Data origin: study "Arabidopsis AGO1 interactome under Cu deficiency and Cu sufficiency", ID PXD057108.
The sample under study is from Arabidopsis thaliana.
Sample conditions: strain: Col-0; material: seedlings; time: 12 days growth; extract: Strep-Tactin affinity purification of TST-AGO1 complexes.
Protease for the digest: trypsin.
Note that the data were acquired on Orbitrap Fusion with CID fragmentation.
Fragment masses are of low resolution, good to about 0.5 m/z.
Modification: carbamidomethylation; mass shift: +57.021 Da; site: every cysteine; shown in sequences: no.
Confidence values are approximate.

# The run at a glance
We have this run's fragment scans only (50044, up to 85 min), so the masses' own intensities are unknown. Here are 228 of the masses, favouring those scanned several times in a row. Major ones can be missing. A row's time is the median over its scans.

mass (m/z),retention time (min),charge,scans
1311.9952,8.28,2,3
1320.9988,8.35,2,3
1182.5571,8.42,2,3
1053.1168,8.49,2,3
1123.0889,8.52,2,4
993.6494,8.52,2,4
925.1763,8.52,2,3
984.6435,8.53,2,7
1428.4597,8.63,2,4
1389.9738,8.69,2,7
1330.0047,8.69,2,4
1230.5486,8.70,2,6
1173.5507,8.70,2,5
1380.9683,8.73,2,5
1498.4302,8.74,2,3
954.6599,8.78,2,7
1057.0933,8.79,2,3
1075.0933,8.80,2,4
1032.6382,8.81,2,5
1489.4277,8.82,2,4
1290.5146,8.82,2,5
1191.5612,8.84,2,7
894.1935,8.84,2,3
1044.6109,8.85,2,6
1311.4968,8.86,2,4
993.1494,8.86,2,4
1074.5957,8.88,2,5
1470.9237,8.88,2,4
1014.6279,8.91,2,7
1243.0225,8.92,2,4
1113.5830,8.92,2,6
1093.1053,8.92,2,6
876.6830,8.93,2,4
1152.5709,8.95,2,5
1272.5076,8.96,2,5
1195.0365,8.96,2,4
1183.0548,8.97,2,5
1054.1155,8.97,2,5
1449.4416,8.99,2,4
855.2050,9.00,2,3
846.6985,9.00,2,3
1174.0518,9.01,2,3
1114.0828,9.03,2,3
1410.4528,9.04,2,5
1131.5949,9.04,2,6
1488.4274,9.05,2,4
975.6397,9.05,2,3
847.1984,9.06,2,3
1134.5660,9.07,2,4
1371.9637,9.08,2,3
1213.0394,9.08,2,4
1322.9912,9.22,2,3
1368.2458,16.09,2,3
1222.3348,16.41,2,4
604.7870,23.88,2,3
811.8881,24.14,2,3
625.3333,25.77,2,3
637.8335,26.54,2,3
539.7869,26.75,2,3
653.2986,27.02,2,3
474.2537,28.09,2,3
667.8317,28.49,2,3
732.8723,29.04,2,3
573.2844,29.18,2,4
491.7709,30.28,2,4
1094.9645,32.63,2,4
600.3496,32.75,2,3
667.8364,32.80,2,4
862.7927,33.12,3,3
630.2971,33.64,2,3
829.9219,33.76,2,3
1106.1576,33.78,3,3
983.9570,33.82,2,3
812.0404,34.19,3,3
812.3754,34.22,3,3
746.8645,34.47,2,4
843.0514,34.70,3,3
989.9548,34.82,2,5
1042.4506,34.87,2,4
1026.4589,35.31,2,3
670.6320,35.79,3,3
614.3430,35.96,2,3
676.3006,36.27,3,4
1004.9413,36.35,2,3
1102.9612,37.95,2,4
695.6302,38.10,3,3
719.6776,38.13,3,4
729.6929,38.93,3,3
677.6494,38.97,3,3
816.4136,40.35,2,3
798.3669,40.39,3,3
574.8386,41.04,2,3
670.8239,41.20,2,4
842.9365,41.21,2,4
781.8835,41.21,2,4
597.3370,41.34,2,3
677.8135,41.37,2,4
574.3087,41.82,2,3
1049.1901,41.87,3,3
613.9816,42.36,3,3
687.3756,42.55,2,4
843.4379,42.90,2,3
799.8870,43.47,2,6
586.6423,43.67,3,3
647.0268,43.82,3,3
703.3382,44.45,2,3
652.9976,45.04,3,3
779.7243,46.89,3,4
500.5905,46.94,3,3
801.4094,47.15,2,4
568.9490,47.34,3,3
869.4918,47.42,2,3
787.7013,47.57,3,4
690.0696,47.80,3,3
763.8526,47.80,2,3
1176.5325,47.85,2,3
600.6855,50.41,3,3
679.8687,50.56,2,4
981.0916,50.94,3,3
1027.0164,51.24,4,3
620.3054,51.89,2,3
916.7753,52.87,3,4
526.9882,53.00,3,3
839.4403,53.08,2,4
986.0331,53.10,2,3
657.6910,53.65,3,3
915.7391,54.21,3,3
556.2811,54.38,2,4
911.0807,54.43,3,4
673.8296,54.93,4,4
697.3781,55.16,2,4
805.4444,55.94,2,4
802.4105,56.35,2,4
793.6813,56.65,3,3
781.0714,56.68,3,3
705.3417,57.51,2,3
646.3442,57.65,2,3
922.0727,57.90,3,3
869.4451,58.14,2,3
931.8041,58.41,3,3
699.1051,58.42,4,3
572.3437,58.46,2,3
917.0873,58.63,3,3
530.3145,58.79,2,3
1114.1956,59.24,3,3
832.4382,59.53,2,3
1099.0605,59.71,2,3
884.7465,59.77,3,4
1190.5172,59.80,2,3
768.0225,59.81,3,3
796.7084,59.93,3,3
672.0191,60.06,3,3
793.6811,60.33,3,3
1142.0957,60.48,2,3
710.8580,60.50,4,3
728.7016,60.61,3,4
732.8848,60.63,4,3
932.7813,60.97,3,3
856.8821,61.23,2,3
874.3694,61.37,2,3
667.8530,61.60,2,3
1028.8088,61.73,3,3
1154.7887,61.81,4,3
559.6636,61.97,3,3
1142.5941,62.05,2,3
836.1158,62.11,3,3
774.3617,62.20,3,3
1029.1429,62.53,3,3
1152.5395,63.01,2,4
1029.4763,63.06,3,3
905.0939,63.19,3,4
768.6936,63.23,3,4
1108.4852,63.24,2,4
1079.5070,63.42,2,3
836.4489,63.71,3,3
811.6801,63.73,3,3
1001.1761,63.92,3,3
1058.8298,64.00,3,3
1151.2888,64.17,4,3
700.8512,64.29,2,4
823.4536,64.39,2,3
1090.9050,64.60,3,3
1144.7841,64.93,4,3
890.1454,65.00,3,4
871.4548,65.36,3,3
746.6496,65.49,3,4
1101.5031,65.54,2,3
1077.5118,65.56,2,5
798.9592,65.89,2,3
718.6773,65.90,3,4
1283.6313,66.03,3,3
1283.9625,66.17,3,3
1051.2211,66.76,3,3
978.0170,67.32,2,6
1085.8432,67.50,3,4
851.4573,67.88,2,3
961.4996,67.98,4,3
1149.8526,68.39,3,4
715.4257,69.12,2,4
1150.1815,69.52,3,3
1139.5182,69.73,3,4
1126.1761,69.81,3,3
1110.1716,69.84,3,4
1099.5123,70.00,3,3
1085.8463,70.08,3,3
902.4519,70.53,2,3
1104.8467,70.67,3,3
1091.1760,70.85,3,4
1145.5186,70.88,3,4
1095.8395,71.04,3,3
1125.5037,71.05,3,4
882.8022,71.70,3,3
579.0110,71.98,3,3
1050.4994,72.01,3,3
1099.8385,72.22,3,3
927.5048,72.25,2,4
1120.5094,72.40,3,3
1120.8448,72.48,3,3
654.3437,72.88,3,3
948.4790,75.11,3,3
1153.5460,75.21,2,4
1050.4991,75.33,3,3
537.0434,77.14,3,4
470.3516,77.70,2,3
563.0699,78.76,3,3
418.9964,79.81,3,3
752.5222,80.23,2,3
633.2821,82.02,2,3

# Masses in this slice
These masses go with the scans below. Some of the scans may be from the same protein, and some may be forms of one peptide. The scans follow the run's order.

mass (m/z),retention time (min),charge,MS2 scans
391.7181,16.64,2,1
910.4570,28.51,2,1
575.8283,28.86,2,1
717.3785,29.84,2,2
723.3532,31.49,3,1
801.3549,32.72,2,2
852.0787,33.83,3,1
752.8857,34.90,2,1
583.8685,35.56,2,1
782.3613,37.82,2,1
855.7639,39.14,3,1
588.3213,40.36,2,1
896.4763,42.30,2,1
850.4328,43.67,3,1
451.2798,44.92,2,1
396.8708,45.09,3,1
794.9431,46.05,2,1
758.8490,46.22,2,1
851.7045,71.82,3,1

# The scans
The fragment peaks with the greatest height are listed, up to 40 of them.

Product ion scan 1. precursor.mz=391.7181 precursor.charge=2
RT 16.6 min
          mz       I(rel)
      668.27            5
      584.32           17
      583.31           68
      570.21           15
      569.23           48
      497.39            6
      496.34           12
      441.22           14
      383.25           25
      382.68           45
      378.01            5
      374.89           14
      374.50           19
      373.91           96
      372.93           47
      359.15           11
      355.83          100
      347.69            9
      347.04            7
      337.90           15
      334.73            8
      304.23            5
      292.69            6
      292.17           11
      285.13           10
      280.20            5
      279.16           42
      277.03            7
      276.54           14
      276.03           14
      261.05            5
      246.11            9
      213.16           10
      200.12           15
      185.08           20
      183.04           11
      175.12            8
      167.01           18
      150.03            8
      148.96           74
Call: AQSHIAR
Est. probability: 99%
Identified fragments: 175.12 y1, 183.04 b2-NH3, 200.12 b2, 246.11 y2, 292.17 y5²⁺, 359.15 y3, 382.68 prec-H2O²⁺, 496.34 y4, 583.31 y5, 584.32 y5 13C

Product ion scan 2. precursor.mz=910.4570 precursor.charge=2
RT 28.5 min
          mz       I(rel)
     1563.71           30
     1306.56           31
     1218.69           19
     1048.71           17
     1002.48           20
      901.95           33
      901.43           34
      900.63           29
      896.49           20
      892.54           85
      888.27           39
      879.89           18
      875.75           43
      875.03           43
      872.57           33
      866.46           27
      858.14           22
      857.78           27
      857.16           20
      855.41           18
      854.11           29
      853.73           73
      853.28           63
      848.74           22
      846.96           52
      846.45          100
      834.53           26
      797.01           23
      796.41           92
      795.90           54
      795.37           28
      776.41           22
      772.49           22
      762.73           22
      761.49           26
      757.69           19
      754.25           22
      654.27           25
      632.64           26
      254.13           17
Call: KKAGEEETSVEQLSER
Est. probability: 90%
Identified fragments: 632.64 y5, 654.27 y11²⁺, 754.25 b7-H2O, 761.49 y6, 772.49 b7, 846.45 y15²⁺, 855.41 b8-H2O, 901.43 prec-H2O²⁺, 1048.71 y9, 1306.56 y11, 1563.71 y14

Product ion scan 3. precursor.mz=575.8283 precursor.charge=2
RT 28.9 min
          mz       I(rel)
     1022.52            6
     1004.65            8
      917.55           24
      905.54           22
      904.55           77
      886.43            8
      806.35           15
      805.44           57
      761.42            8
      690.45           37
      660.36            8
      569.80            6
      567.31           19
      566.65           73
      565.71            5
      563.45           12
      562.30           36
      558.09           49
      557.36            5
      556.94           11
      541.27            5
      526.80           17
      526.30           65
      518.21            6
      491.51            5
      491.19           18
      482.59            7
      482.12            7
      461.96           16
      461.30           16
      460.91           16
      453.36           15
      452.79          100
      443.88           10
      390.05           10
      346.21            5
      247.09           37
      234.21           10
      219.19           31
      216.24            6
Call: VFVDKATGVSK
Est. probability: 99%
Identified fragments: 216.24 y2-H2O, 219.19 a2, 234.21 y2, 247.09 b2, 346.21 b3, 390.05 y4, 443.88 y9-H2O²⁺, 452.79 y9²⁺, 461.30 b4, 491.19 y5, 526.30 y10²⁺, 562.30 y6, 563.45 y6 13C, 566.65 prec-H2O²⁺, 660.36 b6, 690.45 y7, 761.42 b7, 805.44 y8, 806.35 y8 13C, 886.43 y9-H2O, 904.55 y9, 905.54 y9 13C, 917.55 b9, 1004.65 b10

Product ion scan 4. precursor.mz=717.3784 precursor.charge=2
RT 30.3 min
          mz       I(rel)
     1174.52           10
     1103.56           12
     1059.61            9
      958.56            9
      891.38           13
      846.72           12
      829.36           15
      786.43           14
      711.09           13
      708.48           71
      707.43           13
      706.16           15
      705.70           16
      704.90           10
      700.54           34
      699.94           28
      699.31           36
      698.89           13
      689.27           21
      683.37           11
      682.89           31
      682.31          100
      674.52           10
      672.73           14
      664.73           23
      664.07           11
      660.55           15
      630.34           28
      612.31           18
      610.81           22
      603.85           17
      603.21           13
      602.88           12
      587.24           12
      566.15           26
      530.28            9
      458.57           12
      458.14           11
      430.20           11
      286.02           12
Call: SSEATEAKEAVAIK
Est. probability: 99%
Identified fragments: 286.02 b3-H2O, 430.20 y4, 458.14 b5-H2O, 530.28 y10²⁺, 566.15 y11²⁺, 587.24 b6-H2O, 612.31 y6-H2O, 630.34 y6, 708.48 prec-H2O²⁺, 786.43 b8-H2O, 829.36 y8, 958.56 y9, 1059.61 y10, 1103.56 b11, 1174.52 b12

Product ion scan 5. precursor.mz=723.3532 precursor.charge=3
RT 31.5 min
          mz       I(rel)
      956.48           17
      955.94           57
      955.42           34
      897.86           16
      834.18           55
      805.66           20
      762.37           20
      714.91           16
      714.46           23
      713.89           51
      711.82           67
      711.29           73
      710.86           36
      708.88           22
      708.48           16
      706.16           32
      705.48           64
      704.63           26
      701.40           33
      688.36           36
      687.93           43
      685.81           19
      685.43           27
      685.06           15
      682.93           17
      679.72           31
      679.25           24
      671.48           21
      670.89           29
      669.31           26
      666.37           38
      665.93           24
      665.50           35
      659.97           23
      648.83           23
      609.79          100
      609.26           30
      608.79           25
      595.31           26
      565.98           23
Call: EKDQGSISSTSDLYGNRGPR isolated at M+1
Est. probability: 90%
Identified fragments: 705.48 y13²⁺, 762.37 y14²⁺, 805.66 y15²⁺, 834.18 y16²⁺, 897.86 y17²⁺, 955.94 y18²⁺

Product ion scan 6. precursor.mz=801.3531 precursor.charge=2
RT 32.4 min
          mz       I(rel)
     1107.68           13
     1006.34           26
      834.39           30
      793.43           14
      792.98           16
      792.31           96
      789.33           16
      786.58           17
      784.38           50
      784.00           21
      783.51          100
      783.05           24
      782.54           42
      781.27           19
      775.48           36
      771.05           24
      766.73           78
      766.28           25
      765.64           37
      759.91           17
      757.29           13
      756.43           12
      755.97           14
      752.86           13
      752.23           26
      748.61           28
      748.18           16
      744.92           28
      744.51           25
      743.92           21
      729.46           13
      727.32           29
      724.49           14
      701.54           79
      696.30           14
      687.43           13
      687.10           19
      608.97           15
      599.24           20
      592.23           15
Call: AEMYTGDEICREK
Est. probability: 99%
Identified fragments: 592.23 y4, 701.54 y11²⁺, 765.64 y12²⁺, 792.31 prec-H2O²⁺, 834.39 y6, 1006.34 y8, 1107.68 y9

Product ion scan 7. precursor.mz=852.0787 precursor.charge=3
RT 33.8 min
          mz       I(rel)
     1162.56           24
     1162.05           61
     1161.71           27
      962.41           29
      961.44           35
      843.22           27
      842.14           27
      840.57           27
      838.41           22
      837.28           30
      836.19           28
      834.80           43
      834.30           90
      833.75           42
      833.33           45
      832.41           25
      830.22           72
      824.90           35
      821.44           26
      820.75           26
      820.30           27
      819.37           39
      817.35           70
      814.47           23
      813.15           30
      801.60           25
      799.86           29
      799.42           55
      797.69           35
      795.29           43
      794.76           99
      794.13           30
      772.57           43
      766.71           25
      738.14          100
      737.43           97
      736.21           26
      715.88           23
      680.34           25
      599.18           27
Call: unassigned

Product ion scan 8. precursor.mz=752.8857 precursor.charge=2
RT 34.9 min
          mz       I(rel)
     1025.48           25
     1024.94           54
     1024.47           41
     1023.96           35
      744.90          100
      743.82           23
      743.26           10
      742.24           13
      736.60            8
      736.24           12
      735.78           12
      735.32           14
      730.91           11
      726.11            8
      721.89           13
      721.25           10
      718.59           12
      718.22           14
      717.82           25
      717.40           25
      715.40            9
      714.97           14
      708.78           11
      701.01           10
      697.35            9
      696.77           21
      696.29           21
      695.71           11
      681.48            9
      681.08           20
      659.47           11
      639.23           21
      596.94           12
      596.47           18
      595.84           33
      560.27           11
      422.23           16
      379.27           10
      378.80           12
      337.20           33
Call: none found

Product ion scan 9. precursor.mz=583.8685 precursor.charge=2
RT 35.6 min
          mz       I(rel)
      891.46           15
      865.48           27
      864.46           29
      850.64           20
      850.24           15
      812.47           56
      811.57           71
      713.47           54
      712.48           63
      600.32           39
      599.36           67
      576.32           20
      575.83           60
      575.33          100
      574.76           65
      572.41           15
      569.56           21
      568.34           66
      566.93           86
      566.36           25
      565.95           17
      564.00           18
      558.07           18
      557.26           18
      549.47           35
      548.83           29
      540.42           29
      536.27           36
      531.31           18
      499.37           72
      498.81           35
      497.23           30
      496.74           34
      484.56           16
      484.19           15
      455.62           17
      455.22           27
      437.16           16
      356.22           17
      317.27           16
Call: AVGKVLPALNGK
Est. probability: 90%
Identified fragments: 356.22 b4, 437.16 b5-H2O, 455.22 b5, 484.19 y5-H2O, 498.81 y10²⁺, 568.34 b6, 574.76 prec-H2O²⁺, 599.36 y6, 712.48 y7, 811.57 y8

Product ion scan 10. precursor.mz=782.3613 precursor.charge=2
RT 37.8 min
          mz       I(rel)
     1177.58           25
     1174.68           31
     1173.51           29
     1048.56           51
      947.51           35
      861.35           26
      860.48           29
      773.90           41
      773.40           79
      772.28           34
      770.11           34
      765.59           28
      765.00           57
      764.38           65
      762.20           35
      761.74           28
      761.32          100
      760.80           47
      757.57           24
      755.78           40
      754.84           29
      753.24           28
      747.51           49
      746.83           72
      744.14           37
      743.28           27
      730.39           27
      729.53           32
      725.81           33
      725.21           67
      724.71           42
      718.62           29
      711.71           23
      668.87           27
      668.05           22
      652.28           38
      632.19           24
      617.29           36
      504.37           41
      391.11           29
Relative to scan 2, this peptide measures about 256.19 Da lighter. Recurring here: scan 2's y6 and y9. Shifted by that mass, divided by the ion's charge: scan 2's y15²⁺ to 718.62 (y12²⁺ here).
Call: AGEEETSVEQLSER
Est. probability: 99%
Identified fragments: 391.11 y3, 504.37 y4, 617.29 b6, 718.62 y12²⁺, 746.83 y13²⁺, 761.32 y6, 773.40 prec-H2O²⁺, 860.48 y7, 947.51 y8, 1048.56 y9, 1173.51 b11, 1177.58 y10

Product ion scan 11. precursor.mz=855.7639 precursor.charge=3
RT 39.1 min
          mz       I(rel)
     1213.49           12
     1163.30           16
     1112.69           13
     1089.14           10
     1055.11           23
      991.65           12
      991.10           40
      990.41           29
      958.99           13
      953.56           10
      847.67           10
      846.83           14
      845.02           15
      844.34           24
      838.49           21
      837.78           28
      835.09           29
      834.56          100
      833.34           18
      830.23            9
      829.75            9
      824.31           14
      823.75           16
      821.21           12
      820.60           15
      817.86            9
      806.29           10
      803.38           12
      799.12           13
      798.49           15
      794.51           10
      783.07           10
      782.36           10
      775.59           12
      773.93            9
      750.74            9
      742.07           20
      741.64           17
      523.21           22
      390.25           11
Call: IKTDKPFGINGSM(ox)DLRDGVDASGR
Est. probability: 90%
Identified fragments: 390.25 y4, 775.59 y22³⁺, 817.86 b15²⁺, 990.41 y19²⁺

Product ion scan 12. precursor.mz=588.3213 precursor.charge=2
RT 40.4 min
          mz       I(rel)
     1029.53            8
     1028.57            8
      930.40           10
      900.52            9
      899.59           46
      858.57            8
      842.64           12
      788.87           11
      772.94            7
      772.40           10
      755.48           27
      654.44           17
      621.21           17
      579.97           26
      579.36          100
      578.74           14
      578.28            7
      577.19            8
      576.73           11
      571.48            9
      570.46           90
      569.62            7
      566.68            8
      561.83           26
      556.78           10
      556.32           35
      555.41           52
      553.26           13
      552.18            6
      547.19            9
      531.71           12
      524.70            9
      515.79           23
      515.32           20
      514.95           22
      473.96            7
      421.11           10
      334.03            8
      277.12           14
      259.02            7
Call: M(ox)EGSTVPLVVK
Est. probability: 99%
Identified fragments: 259.02 b2-H2O, 277.12 b2, 334.03 b3, 421.11 b4, 514.95 y10²⁺, 555.41 y5, 579.36 prec-H2O²⁺, 621.21 b6, 654.44 y6, 755.48 y7, 842.64 y8, 899.59 y9, 900.52 y9 13C, 930.40 b9, 1028.57 y10, 1029.53 b10

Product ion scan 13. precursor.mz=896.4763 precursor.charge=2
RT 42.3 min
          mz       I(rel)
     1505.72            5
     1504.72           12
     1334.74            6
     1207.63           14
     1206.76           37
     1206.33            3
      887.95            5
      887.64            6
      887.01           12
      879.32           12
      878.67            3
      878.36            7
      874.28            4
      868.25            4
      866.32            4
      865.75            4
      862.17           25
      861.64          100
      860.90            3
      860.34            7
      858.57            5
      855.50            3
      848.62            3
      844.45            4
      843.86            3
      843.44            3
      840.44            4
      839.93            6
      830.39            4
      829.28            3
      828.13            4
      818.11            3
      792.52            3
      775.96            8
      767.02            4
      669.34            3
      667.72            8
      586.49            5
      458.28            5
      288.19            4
Call: IKTDKPFGINGSMDLR
Est. probability: 99%
Identified fragments: 288.19 y2, 458.28 b4, 586.49 b5, 667.72 y12²⁺, 767.02 y14-H2O²⁺, 775.96 y14²⁺, 792.52 y7, 830.39 b7, 839.93 y15²⁺, 887.01 prec-H2O²⁺, 1206.76 y11, 1207.63 y11 13C, 1334.74 y12, 1504.72 b14, 1505.72 b14 13C

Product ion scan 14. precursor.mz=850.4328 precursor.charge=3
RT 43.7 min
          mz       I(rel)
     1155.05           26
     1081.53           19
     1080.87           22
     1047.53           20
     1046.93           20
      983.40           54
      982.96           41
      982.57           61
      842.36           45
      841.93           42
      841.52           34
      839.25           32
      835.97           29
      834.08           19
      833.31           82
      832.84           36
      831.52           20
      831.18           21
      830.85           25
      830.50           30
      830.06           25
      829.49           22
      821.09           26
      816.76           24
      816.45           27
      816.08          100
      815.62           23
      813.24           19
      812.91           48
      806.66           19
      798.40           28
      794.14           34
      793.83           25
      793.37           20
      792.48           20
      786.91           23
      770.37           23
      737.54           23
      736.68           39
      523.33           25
Call: IKTDKPFGINGSMDLRDGVDASGR
Est. probability: 90%
Identified fragments: 523.33 y10²⁺, 736.68 y21³⁺, 770.37 y22³⁺, 812.91 y23³⁺, 830.50 b7, 982.57 y19²⁺, 1046.93 y20²⁺, 1080.87 b20²⁺, 1155.05 y22²⁺

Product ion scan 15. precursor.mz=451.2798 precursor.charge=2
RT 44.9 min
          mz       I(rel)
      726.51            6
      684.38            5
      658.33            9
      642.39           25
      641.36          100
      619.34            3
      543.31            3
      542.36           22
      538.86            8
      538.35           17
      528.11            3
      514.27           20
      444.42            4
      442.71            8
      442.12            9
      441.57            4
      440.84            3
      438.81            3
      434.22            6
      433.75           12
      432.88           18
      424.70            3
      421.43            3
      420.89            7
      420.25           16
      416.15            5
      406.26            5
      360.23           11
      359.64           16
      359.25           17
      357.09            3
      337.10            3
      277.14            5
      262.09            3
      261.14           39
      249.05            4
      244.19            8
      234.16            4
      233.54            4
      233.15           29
Call: LFVGQIPK
Est. probability: 90%
Identified fragments: 233.15 a2, 244.19 y2, 261.14 b2, 357.09 y3, 360.23 b3, 442.12 prec-H2O²⁺, 542.36 y5, 543.31 y5 13C, 641.36 y6, 642.39 y6 13C, 658.33 b6

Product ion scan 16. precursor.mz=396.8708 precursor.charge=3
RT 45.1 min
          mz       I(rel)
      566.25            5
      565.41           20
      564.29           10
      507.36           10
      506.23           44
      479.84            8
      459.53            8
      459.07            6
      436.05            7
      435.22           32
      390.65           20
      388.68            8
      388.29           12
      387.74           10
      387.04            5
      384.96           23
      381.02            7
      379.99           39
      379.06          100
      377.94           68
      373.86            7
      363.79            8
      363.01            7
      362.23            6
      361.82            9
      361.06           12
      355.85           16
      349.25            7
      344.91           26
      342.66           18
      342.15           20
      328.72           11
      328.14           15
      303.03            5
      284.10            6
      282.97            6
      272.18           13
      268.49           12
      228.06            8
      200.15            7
Call: GHPFPFAYPR
Est. probability: 99%
Identified fragments: 268.49 b5²⁺, 272.18 y2, 342.15 b6²⁺, 377.94 b7²⁺ or y9³⁺, 435.22 y3, 436.05 y3 13C, 506.23 y4, 507.36 y4 13C

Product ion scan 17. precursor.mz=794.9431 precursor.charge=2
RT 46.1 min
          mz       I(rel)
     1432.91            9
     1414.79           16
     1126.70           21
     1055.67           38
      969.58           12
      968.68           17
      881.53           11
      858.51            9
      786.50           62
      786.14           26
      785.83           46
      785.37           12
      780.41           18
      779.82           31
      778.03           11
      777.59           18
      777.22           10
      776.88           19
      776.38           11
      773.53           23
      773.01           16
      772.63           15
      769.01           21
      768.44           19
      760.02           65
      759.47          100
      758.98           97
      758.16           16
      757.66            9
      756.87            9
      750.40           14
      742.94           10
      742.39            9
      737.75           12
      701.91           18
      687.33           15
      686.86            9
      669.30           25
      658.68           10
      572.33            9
Call: SVSTAASSLVQNLRR
Est. probability: 90%
Identified fragments: 572.33 y10²⁺, 658.68 y12²⁺, 669.30 y5-NH3, 701.91 y13²⁺, 768.44 y6-NH3, 785.37 y6, 785.83 prec-H2O²⁺, 881.53 y7-NH3, 1126.70 y10-NH3, 1414.79 b14

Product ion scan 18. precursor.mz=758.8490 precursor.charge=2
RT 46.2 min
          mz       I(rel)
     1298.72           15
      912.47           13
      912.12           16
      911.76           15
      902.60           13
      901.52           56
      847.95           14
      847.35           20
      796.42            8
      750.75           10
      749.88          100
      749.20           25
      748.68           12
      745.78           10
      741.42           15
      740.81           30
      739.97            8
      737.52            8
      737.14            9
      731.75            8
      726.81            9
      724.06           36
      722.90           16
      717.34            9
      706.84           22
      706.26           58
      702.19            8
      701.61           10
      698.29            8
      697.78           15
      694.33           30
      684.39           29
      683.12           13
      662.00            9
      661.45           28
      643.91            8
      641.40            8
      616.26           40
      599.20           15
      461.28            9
Call: DSNNGQPSSNPSLIS
Est. probability: 60%
Identified fragments: 599.20 b6-NH3, 616.26 b6, 717.34 y7, 749.88 prec-H2O²⁺, 901.52 y9, 902.60 y9 13C, 1298.72 b13

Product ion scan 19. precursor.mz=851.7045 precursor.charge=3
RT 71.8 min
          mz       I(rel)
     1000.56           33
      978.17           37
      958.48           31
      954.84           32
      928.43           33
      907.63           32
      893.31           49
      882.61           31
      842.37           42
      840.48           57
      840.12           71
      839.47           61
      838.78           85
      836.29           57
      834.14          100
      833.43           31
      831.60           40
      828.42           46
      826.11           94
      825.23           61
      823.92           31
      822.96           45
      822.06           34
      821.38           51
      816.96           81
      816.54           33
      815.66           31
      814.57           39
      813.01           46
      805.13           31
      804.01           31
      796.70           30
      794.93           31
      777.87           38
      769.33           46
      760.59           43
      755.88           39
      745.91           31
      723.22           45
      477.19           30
Call: CFGFVSYDSQAAAQNAIDMMNGR
Est. probability: 90%
Identified fragments: 477.19 y4, 723.22 y6, 745.91 y14²⁺, 836.29 y7, 928.43 y17²⁺

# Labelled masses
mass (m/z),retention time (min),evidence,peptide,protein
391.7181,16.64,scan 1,AQSHIAR,BRN1
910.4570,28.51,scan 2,KKAGEEETSVEQLSER,YTH domain-containing family protein (Q9LVM8)
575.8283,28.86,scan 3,VFVDKATGVSK,BRN1
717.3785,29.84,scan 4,SSEATEAKEAVAIK,hypothetical protein (A0A5S9TFP6)
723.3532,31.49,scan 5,EKDQGSISSTSDLYGNRGPR isolated at M+1,YTH domain-containing family protein (Q9LVM8)
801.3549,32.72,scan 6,AEMYTGDEICREK,hypothetical protein (A0A5S9TFP6)
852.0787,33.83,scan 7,unassigned,-
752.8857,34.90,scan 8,unassigned,-
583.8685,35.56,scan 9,AVGKVLPALNGK,GAPC1
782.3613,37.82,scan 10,AGEEETSVEQLSER,YTH domain-containing family protein (Q9LVM8)
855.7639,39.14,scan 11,IKTDKPFGINGSM(ox)DLRDGVDASGR,PSBR
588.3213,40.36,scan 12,M(ox)EGSTVPLVVK,BRN1
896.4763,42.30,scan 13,IKTDKPFGINGSMDLR,PSBR
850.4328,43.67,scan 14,IKTDKPFGINGSMDLRDGVDASGR,PSBR
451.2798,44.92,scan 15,LFVGQIPK,BRN1
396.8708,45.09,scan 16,GHPFPFAYPR,BRN1
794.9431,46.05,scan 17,SVSTAASSLVQNLRR,F13G24.260
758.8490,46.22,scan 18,DSNNGQPSSNPSLIS (uncertain),"BRN1, if the peptide is right"
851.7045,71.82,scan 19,CFGFVSYDSQAAAQNAIDMMNGR,BRN1

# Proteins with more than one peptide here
- Scans 1, 3, 12, 15, 16 and 19: 6 peptides of RNA-binding protein BRN1 (BRN1, Q8LFS6). These scans cover residues 20-27, 172-182, 198-204, 301-310 and 380-413 of its 441 residues. Scan 18 may belong here too.
- Scans 2, 5 and 10: 3 peptides of YTH domain-containing family protein (Q9LVM8). These scans cover residues 284-303 and 517-532 of its 552 residues.
- Scans 4 and 6: 2 peptides of hypothetical protein (AT9943_LOCUS759, A0A5S9TFP6). These scans cover residues 12-24 and 158-171 of its 180 residues.
- Scans 11, 13 and 14: 2 peptides of Photosystem II 10 kDa polypeptide, chloroplastic (PSBR, P27202). These scans cover residues 47-70 of its 140 residues.